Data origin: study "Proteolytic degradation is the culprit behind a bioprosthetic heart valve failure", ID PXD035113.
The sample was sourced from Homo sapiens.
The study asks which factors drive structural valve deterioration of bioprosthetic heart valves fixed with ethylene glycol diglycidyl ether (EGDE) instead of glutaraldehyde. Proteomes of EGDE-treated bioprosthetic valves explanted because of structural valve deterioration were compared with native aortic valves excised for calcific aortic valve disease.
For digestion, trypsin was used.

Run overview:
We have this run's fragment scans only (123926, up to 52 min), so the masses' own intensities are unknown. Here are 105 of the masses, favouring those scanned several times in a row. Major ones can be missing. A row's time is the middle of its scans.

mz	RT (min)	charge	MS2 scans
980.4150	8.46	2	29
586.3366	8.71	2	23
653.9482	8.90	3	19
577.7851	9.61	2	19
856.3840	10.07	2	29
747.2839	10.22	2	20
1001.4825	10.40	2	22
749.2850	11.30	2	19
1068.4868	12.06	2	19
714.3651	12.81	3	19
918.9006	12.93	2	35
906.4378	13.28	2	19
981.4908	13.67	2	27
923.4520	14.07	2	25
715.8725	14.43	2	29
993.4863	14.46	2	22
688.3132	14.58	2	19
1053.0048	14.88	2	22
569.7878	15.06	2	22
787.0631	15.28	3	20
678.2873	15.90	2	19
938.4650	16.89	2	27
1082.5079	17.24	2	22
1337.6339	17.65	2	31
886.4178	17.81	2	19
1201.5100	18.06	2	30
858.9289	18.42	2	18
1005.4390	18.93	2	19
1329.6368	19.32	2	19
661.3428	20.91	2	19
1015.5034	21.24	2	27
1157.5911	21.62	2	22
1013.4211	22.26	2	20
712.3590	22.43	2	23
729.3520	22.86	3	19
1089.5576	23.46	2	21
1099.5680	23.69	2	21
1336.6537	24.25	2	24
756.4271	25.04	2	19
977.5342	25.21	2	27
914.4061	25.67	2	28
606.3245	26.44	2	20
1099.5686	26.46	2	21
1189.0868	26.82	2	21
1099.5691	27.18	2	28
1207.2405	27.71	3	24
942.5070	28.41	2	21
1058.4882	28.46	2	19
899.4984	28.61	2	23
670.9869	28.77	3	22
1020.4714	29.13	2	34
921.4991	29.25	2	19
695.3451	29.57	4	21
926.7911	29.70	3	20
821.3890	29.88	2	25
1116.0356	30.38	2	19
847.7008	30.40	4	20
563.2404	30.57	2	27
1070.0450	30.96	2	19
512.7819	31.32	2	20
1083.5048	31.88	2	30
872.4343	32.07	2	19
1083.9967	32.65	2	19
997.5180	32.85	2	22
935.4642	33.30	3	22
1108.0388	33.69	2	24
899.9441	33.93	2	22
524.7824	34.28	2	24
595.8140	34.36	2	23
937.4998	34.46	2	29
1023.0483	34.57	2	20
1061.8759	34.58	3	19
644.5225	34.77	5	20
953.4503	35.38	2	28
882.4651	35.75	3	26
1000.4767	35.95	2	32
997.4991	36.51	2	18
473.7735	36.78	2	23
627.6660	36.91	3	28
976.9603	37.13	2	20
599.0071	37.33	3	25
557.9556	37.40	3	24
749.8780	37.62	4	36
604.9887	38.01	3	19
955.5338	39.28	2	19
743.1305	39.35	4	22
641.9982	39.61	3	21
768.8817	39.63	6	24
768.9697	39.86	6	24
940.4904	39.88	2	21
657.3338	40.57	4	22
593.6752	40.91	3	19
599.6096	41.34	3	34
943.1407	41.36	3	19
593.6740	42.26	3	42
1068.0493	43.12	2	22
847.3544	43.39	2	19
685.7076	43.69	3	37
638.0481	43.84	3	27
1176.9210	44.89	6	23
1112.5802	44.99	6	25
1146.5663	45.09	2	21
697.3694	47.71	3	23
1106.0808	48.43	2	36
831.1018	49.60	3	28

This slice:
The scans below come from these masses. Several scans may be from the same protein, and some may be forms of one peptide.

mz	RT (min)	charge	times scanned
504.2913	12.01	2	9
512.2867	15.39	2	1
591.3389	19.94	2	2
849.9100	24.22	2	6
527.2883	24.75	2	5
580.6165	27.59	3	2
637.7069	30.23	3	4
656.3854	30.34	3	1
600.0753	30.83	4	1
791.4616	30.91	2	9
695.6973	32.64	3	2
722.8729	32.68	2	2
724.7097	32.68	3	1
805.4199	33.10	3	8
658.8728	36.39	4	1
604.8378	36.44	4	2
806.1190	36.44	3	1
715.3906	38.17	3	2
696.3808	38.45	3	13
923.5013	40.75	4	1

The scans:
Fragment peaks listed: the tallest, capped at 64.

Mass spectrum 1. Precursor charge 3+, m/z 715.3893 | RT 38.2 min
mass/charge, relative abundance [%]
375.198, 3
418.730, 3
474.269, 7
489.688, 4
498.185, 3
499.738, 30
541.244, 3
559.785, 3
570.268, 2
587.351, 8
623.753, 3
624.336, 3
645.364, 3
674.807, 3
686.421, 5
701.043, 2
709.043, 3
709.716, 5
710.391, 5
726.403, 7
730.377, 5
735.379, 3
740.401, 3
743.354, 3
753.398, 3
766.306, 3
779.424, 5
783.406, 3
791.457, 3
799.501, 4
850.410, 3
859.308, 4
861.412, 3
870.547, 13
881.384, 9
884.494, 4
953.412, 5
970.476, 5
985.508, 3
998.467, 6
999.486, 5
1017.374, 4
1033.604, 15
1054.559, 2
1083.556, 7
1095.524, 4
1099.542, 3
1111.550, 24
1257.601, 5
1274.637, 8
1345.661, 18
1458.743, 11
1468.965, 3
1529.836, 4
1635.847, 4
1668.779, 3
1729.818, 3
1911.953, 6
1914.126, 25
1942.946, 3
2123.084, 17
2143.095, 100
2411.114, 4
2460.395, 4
Peptide candidates:
* (cam)-DDFKGLQHLYALVLVNNK (0.50)
* DDFK(cam)GLQHLYALVLVNNK (0.10)
* DD(cam)FKGLQHLYALVLVNNK (0.05)
* D(cam)DFKGLQHLYALVLVNNK (0.05)
Protein: Biglycan (BGN, P21810), if the peptide is right
Fragment ions, taking the likeliest candidate: y3 375.20 | y4 474.27 | b8^2 499.74 | y5 587.35 | y6 686.42 | precursor-17^3 709.72 | y14^2 791.46 | y7 799.50 | b7 861.41 | y8 870.55 | a8 970.48 | b8 998.47 | y9 1033.60 | a9 1083.56 | b9 1111.55 | b10-17 1257.60 | b10 1274.64 | b11 1345.66 | b12 1458.74

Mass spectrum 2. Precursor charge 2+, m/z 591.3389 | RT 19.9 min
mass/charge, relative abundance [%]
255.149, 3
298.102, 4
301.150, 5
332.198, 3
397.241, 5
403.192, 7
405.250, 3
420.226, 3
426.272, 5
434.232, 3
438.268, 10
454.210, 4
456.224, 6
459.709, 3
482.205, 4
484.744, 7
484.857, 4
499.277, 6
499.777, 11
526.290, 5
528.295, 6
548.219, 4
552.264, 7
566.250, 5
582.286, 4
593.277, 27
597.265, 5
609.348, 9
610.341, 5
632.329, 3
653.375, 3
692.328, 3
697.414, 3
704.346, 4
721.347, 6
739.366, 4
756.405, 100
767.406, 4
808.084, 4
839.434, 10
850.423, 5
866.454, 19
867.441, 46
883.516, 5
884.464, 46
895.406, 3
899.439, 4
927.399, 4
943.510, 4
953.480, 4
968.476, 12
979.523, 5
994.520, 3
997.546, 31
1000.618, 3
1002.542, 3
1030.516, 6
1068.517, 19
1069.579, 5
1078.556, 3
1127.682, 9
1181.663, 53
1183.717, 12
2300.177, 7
Peptide candidates:
* LAIQFGNYKK (0.90)
Protein: Biglycan (BGN, P21810)
Fragment ions: b4 426.27 | y3 438.27 | int. FGNY 482.21 | y8^2 499.28 | y6 756.41 | y7-17 867.44 | y7 884.46 | y8 997.55 | precursor 1181.66

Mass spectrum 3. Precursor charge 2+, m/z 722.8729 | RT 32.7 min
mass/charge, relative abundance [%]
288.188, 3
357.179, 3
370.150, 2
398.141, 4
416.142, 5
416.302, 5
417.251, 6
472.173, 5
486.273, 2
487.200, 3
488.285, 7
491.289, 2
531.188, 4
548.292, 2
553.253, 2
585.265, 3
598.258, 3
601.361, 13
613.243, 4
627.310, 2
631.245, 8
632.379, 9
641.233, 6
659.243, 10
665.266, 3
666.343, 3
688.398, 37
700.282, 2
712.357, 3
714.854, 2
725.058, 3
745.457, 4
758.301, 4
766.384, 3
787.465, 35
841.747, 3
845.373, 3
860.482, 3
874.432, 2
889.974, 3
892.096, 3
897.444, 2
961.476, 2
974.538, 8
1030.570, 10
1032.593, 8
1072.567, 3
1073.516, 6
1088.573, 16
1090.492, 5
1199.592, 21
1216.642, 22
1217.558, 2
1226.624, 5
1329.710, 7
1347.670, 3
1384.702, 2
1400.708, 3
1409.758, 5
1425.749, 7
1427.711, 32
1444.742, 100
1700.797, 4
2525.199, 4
Peptide candidates:
* DLQNNDISELRK (0.99)
Protein: Biglycan (BGN, P21810)
Fragment ions: b3 357.18 | y3 416.30 | b5 585.27 | y5 632.38 | b6 700.28 | y6 745.46 | y7 860.48 | y8 974.54 | y9 1088.57 | y10-17 1199.59 | y10 1216.64 | y11 1329.71 | precursor 1444.74

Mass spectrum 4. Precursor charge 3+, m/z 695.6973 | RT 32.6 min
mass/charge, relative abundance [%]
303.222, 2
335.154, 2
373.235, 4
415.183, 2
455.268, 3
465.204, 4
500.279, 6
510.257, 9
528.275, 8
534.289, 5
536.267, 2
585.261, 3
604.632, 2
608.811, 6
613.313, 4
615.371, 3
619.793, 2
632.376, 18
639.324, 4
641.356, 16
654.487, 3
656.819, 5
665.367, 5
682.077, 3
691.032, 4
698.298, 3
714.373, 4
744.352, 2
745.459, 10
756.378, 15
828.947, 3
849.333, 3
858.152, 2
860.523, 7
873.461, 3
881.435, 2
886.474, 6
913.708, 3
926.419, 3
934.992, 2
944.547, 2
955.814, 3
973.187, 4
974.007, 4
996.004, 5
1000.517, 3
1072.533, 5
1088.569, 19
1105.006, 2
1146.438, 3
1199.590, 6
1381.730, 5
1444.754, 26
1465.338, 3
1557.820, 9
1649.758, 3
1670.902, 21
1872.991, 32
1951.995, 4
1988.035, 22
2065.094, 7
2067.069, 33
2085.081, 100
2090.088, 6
Compared with scan 3, the neutral mass is about 640.34 Da heavier. The peaks in common include that scan's y5, y6 and y9.
Peptide candidates:
* PDTTLLDLQNNDISELRK (0.99)
Protein: Biglycan (BGN, P21810)
Fragment ions: y6^2 373.24 | b4 415.18 | b5-18 510.26 | b5 528.28 | y9-17^2 536.27 | y10^2 608.81 | y5 632.38 | b6 641.36 | y11^2 665.37 | y12-17^2 714.37 | y6 745.46 | b7 756.38 | y15^2 886.47 | y9 1088.57 | y10-17 1199.59 | y12 1444.75 | y13 1557.82 | y14 1670.90 | y16 1872.99 | y17 1988.04 | precursor 2085.08

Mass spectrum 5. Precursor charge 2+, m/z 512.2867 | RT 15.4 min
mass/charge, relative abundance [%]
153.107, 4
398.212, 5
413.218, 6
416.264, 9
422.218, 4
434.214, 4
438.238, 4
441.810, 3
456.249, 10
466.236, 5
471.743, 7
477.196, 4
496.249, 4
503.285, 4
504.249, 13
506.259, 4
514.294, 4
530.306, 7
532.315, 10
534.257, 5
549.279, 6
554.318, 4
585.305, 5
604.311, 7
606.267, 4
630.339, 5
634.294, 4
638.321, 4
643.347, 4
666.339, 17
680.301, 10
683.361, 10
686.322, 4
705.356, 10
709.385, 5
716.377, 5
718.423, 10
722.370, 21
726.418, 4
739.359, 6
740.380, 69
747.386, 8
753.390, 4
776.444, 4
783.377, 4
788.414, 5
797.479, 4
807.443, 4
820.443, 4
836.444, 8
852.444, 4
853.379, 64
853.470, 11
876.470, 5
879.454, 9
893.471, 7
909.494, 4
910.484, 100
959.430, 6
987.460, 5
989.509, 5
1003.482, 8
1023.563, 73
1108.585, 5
Peptide candidates:
* LGLGH(ox)NQIR (0.90)
Protein: Biglycan (BGN, P21810)
Fragment ions: y3 416.26 | precursor-18^2 503.29 | y4 530.31 | y5-17 666.34 | y5 683.36 | y6 740.38 | y7-17 836.44 | y7 853.47 | y8-17 893.47 | y8 910.48

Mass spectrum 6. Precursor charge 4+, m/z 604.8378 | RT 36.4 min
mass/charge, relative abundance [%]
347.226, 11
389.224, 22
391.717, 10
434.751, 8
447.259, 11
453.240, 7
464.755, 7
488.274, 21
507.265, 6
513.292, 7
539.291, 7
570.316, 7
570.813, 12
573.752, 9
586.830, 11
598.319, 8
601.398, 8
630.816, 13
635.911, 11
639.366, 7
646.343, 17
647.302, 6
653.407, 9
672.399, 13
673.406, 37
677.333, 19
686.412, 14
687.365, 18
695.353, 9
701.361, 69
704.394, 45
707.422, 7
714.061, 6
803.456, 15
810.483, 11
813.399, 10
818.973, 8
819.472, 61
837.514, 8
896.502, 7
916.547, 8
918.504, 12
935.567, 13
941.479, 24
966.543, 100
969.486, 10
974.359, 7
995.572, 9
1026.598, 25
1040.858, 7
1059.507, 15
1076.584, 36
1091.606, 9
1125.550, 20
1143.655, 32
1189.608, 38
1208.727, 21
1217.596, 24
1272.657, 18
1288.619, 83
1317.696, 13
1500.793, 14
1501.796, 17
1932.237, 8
Peptide candidates:
* DDFKGLQHLYALVLVNN(deam)KISK (0.50)
* DDFKGLQHLYALVLVN(deam)NKISK (0.25)
Protein: Biglycan (BGN, P21810), if the peptide is right
Fragment ions, taking the likeliest candidate: y3 347.23 | int. YALV 447.26 | y6-17 687.37 | b12^2 701.36 | y6 704.39 | y7 803.46 | y8 916.55 | b10 1217.60 | b11 1288.62 | b13 1500.79 | b13 iso1 1501.80

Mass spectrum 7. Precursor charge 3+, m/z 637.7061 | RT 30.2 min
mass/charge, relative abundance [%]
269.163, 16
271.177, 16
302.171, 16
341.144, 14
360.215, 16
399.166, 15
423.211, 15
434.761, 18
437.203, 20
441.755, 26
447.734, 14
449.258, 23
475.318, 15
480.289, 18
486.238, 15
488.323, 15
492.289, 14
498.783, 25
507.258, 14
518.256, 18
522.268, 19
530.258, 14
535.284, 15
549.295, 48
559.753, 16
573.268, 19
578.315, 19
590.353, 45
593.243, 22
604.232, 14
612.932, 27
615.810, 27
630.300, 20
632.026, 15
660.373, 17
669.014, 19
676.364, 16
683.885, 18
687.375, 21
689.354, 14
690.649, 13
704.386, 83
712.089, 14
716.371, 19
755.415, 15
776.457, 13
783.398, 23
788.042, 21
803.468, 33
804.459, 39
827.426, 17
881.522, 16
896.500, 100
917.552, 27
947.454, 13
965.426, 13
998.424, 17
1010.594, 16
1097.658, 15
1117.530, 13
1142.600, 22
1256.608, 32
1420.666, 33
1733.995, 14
Peptide candidates: unassigned

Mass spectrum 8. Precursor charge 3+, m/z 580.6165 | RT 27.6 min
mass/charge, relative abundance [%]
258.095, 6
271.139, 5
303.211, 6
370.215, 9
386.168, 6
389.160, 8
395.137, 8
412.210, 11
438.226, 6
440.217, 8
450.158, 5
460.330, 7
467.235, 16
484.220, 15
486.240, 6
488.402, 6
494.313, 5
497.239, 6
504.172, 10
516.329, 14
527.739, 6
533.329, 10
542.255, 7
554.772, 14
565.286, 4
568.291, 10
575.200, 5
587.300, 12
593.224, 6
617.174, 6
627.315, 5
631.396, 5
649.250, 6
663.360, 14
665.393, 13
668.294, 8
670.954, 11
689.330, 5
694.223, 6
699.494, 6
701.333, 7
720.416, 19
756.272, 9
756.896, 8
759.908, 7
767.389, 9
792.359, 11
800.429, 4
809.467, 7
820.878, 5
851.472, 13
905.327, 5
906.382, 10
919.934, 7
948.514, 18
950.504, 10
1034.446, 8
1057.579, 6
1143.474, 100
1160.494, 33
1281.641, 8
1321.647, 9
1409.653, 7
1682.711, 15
Peptide candidates:
* VGVNDFC(cam)PMGFGVK(cam)R (0.35)
Protein: Biglycan (BGN, P21810), if the peptide is right
Fragment ions: b4 370.22 | b5-18 467.24 | y4 516.33 | y9^2 554.77 | y6 720.42 | y14^2 820.88 | y7 851.47 | y8 948.51

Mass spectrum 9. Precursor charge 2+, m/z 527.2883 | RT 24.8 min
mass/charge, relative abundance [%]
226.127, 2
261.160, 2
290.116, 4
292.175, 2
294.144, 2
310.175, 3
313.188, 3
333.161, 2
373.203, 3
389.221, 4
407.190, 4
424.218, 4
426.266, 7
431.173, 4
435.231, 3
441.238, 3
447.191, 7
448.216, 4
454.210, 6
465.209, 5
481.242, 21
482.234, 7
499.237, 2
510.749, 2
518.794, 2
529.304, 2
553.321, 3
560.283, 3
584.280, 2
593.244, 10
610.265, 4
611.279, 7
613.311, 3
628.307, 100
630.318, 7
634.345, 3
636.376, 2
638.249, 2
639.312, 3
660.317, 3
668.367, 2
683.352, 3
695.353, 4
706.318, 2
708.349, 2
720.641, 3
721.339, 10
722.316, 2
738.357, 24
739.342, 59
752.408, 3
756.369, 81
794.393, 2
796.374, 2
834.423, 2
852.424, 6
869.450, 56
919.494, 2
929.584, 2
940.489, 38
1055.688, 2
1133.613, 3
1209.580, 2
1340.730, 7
Against scan 2, this peptide measures about 128.10 Da lighter. The peaks in common include that scan's b4. Shifted by that mass, divided by the ion's charge: scan 2's y3 to 310.18 (y2 here), y6 to 628.31 (y5 here), y7 to 756.37 (y6 here), y8 to 869.45 (y7 here), y8^2 to 435.23 (y7^2 here).
Peptide candidates:
* LAIQFGNYK (0.99)
Protein: Biglycan (BGN, P21810)
Fragment ions: y2 310.18 | int. AIQ 313.19 | y3-17 407.19 | y3 424.22 | b4 426.27 | y7^2 435.23 | y4 481.24 | y5-17 611.28 | y5 628.31 | y6-17 739.34 | y6 756.37 | y7-17 852.42 | y7 869.45 | y8 940.49

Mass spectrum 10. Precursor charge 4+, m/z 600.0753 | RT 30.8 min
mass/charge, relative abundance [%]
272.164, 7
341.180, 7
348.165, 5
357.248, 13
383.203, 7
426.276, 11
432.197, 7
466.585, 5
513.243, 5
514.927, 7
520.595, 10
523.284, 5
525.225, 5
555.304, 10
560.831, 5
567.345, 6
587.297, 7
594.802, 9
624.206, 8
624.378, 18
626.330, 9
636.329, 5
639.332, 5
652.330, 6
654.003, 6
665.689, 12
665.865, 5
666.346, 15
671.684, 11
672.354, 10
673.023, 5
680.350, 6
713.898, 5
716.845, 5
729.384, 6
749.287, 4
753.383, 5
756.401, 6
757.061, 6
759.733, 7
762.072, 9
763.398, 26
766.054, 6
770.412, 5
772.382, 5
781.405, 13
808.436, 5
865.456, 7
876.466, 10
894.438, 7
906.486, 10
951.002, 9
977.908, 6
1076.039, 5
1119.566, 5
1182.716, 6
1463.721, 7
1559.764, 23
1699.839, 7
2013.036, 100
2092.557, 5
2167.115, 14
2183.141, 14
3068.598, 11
Peptide candidates:
* LTGIPKDLPETLNELHLDHNK (0.99)
Protein: Biglycan (BGN, P21810)
Fragment ions: b3 272.16 | int. PKD 341.18 | y4 513.24 | y13^3 520.60 | y5 626.33 | y16^3 639.33 | y17^3 671.68 | y20^3 762.07 | y6 763.40 | y7 876.47 | y15^2 894.44 | y9 1119.57 | y13 1559.76 | y17 2013.04 | y19 2183.14

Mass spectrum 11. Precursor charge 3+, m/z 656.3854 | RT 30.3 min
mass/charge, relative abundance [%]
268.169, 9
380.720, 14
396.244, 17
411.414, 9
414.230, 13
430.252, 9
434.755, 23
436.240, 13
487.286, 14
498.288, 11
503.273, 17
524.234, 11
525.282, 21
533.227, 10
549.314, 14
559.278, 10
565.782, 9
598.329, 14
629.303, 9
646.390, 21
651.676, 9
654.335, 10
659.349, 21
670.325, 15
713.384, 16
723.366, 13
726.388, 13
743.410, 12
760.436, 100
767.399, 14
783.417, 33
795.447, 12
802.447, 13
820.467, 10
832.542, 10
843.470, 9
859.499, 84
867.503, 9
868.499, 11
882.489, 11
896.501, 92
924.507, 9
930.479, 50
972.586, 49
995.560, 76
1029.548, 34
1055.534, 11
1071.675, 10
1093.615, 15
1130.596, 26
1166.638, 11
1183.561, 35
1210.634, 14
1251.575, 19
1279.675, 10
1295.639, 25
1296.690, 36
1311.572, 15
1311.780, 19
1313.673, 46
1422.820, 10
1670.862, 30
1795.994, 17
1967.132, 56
Peptide candidates:
* GLQHLYALVLVNNK(cam)ISK (0.70)
Protein: Biglycan (BGN, P21810), if the peptide is right
Fragment ions: y6^2 380.72 | y7^2 430.25 | b9^2 498.29 | b5 549.31 | y5 646.39 | y6-17 743.41 | y6 760.44 | b7 783.42 | b14-17^2 802.45 | y7 859.50 | b15^2 867.50 | b8 896.50 | y8 972.59 | b9 995.56

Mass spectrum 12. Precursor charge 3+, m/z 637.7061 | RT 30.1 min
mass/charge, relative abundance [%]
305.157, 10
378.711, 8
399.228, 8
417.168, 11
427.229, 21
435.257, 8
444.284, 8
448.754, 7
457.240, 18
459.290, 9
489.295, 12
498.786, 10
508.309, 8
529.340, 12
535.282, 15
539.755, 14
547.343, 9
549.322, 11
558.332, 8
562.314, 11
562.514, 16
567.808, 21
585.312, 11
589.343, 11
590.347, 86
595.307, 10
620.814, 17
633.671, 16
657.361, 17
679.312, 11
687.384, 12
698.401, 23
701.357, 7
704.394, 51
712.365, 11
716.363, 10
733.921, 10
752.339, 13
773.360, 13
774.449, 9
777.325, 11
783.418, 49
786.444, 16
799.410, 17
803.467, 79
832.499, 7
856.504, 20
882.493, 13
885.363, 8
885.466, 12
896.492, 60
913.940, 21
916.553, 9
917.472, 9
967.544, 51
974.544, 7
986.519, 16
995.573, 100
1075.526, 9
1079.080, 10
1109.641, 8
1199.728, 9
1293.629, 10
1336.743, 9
Peptide candidates:
* GLQHLYALVLVNN(deam)KISK (0.35)
Protein: Biglycan (BGN, P21810), if the peptide is right
Fragment ions: b8^2 448.75 | int. VNN(deam)K 457.24 | y9^2 508.31 | b5 549.32 | y5 590.35 | y6 704.39 | b6 712.37 | b7 783.42 | y7-17 786.44 | y7 803.47 | b8 896.49 | y8 916.55 | b9 995.57 | y11 1199.73

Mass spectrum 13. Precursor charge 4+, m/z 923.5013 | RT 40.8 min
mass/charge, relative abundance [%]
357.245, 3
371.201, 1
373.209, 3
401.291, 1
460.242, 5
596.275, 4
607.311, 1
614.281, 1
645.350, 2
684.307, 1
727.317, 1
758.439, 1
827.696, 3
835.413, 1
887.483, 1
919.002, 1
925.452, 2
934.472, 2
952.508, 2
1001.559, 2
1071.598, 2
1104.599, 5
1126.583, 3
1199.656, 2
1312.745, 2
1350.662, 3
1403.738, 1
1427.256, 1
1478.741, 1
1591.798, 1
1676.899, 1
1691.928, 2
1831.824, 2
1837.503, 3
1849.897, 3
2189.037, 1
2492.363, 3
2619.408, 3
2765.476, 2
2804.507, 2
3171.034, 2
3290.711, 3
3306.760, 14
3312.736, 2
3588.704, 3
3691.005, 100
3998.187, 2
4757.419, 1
Peptide candidates:
* LTGIPKDLPETLNELHLDHNKIQAIELEDLLR (0.90)
Protein: Biglycan (BGN, P21810)
Fragment ions: y3 401.29 | y5 645.35 | y6 758.44 | y7 887.48 | precursor-18^4 919.00 | y9 1071.60 | y10 1199.66 | y11 1312.75 | y24^2 1427.26 | y14 1691.93 | b22 2492.36 | b25 2804.51 | b29 3290.71 | y28 3306.76 | precursor 3691.01

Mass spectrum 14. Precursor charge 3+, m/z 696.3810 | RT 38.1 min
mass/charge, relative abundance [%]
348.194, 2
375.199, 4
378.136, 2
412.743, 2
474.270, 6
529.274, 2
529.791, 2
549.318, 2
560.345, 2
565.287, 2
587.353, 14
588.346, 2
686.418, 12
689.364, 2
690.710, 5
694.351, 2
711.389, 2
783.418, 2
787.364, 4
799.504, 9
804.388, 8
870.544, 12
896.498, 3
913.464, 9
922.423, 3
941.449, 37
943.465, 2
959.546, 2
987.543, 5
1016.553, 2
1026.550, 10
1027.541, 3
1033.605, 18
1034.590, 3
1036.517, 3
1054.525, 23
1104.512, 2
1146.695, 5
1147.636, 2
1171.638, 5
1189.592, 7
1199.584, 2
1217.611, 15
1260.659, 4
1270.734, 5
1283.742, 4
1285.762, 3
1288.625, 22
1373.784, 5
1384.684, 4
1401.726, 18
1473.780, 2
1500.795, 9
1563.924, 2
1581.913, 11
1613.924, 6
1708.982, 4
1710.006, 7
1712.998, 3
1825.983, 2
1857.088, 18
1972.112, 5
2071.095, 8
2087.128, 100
Peptide candidates:
* DDFKGLQHLYALVLVNNK (0.99)
Protein: Biglycan (BGN, P21810)
Fragment ions: int. LYA 348.19 | y3 375.20 | b3 378.14 | y4 474.27 | y5 587.35 | y6 686.42 | precursor-17^3 690.71 | b7-17 787.36 | y7 799.50 | b7 804.39 | y8 870.54 | b8 941.45 | y9 1033.61 | b9-18 1036.52 | b9 1054.53 | y10 1146.70 | b10-18 1199.58 | b10 1217.61 | y11 1283.74 | b11 1288.63 | b12-17 1384.68 | b12 1401.73 | b13 1500.80 | y14 1581.91 | y15 1710.01 | y16 1857.09 | y17 1972.11 | precursor 2087.13

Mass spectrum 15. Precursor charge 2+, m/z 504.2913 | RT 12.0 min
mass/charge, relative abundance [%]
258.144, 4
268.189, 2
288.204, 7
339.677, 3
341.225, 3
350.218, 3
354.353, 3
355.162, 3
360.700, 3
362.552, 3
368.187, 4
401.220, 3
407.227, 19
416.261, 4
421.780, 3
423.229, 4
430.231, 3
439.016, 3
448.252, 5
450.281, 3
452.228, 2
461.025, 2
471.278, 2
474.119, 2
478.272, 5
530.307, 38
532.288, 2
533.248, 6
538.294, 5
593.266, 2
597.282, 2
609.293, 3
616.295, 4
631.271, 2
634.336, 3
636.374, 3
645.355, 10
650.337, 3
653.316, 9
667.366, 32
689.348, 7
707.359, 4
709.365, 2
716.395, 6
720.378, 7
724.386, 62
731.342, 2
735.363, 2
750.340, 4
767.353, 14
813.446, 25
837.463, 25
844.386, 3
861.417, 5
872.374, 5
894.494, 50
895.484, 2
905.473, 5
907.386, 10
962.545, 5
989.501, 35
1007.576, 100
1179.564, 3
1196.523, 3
Relative to scan 5, the neutral mass is about 15.99 Da lighter. Recurring here: scan 5's y3 and y4. Shifted by that mass: that scan's y5 to 667.37, y6 to 724.39, y7 to 837.46, y8 to 894.49.
Peptide candidates:
* LGLGHNQIR (0.99)
Protein: Biglycan (BGN, P21810)
Fragment ions: y2 288.20 | b4 341.23 | b7^2 360.70 | y3 416.26 | a5 450.28 | b5 478.27 | y4 530.31 | y5-17 650.34 | y5 667.37 | y6-17 707.36 | b7 720.38 | y6 724.39 | y7 837.46 | y8 894.49 | precursor 1007.58

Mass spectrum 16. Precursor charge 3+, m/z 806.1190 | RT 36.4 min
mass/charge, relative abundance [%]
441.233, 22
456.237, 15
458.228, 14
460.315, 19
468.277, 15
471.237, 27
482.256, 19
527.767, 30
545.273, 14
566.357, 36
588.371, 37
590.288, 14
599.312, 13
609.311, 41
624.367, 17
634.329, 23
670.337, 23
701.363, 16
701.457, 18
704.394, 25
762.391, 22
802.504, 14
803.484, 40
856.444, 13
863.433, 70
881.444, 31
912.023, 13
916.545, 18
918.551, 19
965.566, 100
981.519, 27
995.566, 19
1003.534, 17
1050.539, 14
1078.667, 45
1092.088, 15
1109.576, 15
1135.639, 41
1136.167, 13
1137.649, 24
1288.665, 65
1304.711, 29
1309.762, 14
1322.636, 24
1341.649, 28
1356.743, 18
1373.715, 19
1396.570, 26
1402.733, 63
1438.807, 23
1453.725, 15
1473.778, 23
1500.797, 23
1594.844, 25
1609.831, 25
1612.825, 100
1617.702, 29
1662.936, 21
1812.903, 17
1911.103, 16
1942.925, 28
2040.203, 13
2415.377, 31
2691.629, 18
Peptide candidates:
* DDFKGLQHLYALVLVNN(deam)KISK (0.20)
* DDFKGLQHLYALVLVN(deam)NKISK (0.10)
Protein: Biglycan (BGN, P21810), if the peptide is right
Fragment ions, taking the likeliest candidate: b9^2 527.77 | b10^2 609.31 | b12^2 701.36 | y6 704.39 | y8 916.55 | y16-18^2 918.55 | b19^2 1092.09 | b13 1500.80 | y17 1911.10

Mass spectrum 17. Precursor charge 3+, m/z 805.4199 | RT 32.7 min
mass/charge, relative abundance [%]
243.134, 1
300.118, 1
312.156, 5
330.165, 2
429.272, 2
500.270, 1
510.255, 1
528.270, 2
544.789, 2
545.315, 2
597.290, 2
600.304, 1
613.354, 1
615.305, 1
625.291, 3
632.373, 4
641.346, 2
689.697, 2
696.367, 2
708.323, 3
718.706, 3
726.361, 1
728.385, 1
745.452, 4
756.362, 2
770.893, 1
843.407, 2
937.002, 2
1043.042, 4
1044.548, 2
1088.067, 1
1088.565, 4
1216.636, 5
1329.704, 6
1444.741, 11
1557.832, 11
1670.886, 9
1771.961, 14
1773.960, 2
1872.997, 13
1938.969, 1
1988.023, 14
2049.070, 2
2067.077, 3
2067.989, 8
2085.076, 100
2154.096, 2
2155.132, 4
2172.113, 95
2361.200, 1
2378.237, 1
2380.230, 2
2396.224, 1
Against scan 4, the neutral mass is about 329.17 Da heavier. Recurring here: that scan's y5, y6, y9, y12, y13, y14, y16 and y17.
Peptide candidates:
* EISPDTTLLDLQNNDISELRK (0.99)
Protein: Biglycan (BGN, P21810)
Fragment ions: b2 243.13 | int. SPD 300.12 | b3-18 312.16 | b3 330.17 | int. TTLL 429.27 | y9^2 544.79 | y10-17^2 600.30 | b6-18 625.29 | y5 632.37 | int. PDTTLL 641.35 | y6 745.45 | y13-17^2 770.89 | y16^2 937.00 | y18^2 1043.04 | y9 1088.57 | y10 1216.64 | y11 1329.70 | y12 1444.74 | y13 1557.83 | y14 1670.89 | y15 1771.96 | y16 1873.00 | y17 1988.02 | y18-18 2067.08 | y18 2085.08 | y19-18 2154.10 | y19 2172.11

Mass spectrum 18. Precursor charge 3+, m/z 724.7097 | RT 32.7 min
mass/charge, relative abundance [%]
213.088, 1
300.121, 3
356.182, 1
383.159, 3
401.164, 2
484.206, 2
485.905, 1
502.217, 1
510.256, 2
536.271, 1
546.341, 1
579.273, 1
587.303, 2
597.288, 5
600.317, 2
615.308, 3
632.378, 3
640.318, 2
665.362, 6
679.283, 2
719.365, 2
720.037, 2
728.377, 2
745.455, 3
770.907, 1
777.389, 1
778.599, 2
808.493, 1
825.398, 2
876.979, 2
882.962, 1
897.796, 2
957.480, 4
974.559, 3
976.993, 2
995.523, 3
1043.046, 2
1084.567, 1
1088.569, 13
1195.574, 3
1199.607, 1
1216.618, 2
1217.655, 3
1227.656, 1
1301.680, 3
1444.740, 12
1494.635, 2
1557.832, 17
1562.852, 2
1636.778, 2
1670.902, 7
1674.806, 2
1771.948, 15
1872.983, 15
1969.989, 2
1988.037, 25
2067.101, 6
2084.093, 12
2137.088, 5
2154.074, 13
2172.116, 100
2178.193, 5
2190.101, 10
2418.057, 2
Relative to scan 4, this peptide measures about 87.04 Da heavier. The peaks in common include scan 4's y6, y9, y11^2, y12, y13, y14, y16 and y17. Shifted by that mass: that scan's b4 to 502.22 (b5 here), b5 to 615.31 (b6 here), b6 to 728.38 (b7 here).
Peptide candidates:
* SPDTTLLDLQNNDISELRK (0.99)
Protein: Biglycan (BGN, P21810)
Fragment ions: int. PD 213.09 | b3 300.12 | b4-18 383.16 | b4 401.16 | b5-18 484.21 | b5 502.22 | y9-17^2 536.27 | a6 587.30 | b6-18 597.29 | b6 615.31 | y5 632.38 | y11^2 665.36 | b7 728.38 | y6 745.46 | y13-17^2 770.91 | b8-18 825.40 | y18^2 1043.05 | b10 1084.57 | y9 1088.57 | y10-17 1199.61 | y10 1216.62 | y12 1444.74 | y13 1557.83 | y14 1670.90 | y15 1771.95 | y16 1872.98 | y17-18 1969.99 | y17 1988.04 | y18-18 2067.10 | precursor 2172.12

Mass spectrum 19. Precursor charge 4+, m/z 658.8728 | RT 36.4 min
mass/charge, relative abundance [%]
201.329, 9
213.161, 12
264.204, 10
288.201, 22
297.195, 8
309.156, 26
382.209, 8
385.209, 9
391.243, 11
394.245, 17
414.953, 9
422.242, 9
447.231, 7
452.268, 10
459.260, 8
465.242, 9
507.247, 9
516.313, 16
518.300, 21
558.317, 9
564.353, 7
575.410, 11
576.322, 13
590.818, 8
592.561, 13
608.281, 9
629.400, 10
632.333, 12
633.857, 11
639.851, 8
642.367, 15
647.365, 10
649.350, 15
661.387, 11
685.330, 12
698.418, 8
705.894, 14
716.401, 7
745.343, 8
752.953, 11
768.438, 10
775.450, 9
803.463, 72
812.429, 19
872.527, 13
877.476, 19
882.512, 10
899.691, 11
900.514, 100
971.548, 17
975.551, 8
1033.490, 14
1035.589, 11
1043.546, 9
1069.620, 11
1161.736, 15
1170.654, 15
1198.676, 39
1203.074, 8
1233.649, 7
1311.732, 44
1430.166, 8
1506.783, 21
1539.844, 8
Peptide candidates:
* LYISKN(deam)HLVEIPPNLPSSLVELR (0.75)
Protein: Biglycan (BGN, P21810), if the peptide is right
Fragment ions: y2 288.20 | int. PPN 309.16 | int. LPSS 385.21 | int. IPPN 422.24 | b4-18 459.26 | y4 516.31 | b10-18^2 590.82 | y5 629.40 | b11-18^2 647.37 | y12^2 661.39 | y6-18 698.42 | y7 803.46 | y8-18 882.51 | y8 900.51 | b9 1069.62 | b11 1311.73

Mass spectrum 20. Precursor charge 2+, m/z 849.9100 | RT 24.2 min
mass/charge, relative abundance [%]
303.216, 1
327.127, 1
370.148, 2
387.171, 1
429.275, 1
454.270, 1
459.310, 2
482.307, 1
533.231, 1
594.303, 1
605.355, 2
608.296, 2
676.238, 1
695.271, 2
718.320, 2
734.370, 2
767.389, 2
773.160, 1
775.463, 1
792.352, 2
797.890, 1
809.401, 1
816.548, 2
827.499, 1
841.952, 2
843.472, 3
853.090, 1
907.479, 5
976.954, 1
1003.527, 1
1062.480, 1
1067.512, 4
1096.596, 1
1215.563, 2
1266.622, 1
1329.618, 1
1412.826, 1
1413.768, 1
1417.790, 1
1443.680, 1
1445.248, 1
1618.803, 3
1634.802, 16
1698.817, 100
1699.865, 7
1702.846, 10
Peptide candidates:
* VGVNDFC(cam)PM(ox)GFGVKR (0.90)
Protein: Biglycan (BGN, P21810)
Fragment ions: y2 303.22 | y4 459.31 | b7 792.35 | y8 907.48 | y9-64 1003.53 | y9 1067.51 | y11 1329.62 | y12 1443.68 | precursor 1698.82

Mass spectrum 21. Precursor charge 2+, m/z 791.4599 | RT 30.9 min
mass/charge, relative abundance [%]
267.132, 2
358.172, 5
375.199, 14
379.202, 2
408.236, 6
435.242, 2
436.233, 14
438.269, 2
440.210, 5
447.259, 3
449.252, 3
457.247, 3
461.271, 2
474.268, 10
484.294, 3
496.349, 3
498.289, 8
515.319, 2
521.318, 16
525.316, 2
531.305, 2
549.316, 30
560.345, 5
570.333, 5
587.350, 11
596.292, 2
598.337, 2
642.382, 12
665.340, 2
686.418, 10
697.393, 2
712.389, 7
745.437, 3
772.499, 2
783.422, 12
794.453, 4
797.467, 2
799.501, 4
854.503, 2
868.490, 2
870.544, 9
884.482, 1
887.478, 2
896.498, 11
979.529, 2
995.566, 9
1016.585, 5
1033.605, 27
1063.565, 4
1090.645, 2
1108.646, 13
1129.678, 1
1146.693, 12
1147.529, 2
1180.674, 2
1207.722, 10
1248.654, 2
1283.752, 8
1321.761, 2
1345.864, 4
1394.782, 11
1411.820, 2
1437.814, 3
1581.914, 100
Against scan 14, this peptide measures about 505.22 Da lighter. The peaks in common include scan 14's y4, y5, y6, y7, y8, y9, y10 and y11. Shifted by that mass: scan 14's b8 to 436.23 (b4 here), b9 to 549.32 (b5 here), b10 to 712.39 (b6 here), b11 to 783.42 (b7 here), b12 to 896.50 (b8 here).
Peptide candidates:
* GLQHLYALVLVNNK (0.99)
Protein: Biglycan (BGN, P21810)
Fragment ions: y3-17 358.17 | y3 375.20 | a4 408.24 | b4 436.23 | int. YALV 447.26 | y4-17 457.25 | y4 474.27 | b9^2 498.29 | a5 521.32 | b5-18 531.31 | b5 549.32 | y5-17 570.33 | y5 587.35 | y11^2 642.38 | y6 686.42 | b6 712.39 | b7 783.42 | y7 799.50 | y8 870.54 | b8 896.50 | b9 995.57 | y9-17 1016.59 | y9 1033.61 | b10-18 1090.65 | b10 1108.65 | y10-17 1129.68 | y10 1146.69 | b11 1207.72 | y11 1283.75 | b12 1321.76 | y12-17 1394.78 | y12 1411.82 | precursor 1581.91

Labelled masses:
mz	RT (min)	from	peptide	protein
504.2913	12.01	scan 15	LGLGHNQIR	BGN
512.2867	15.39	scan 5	LGLGH(ox)NQIR	BGN
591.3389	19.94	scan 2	LAIQFGNYKK	BGN
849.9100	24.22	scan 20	VGVNDFC(cam)PM(ox)GFGVKR	BGN
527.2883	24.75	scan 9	LAIQFGNYK	BGN
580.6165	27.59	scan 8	VGVNDFC(cam)PMGFGVK(cam)R (only a guess)	BGN, if the peptide is right
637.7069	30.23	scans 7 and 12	GLQHLYALVLVNN(deam)KISK (only a guess)	BGN, if the peptide is right
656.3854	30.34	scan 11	GLQHLYALVLVNNK(cam)ISK (uncertain)	BGN, if the peptide is right
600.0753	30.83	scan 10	LTGIPKDLPETLNELHLDHNK	BGN
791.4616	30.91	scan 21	GLQHLYALVLVNNK	BGN
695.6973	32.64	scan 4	PDTTLLDLQNNDISELRK	BGN
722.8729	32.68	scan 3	DLQNNDISELRK	BGN
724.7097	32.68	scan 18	SPDTTLLDLQNNDISELRK	BGN
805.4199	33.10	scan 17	EISPDTTLLDLQNNDISELRK	BGN
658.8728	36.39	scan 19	LYISKN(deam)HLVEIPPNLPSSLVELR (uncertain)	BGN, if the peptide is right
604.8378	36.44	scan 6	DDFKGLQHLYALVLVNN(deam)KISK (only a guess)	BGN, if the peptide is right
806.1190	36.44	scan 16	DDFKGLQHLYALVLVNN(deam)KISK (only a guess)	BGN, if the peptide is right
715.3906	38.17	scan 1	(cam)-DDFKGLQHLYALVLVNNK (only a guess)	BGN, if the peptide is right
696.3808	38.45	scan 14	DDFKGLQHLYALVLVNNK	BGN
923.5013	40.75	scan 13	LTGIPKDLPETLNELHLDHNKIQAIELEDLLR	BGN

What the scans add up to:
- Scans 2, 3, 4, 5, 9, 10, 13, 14, 15, 17, 18, 20 and 21: 12 peptides of Biglycan (BGN, P21810). These scans cover residues 87-125, 220-251, 258-266, 315-329 and 359-368 of its 368 residues. Scans 1, 6, 8, 11, 12, 16 and 19 may belong here too.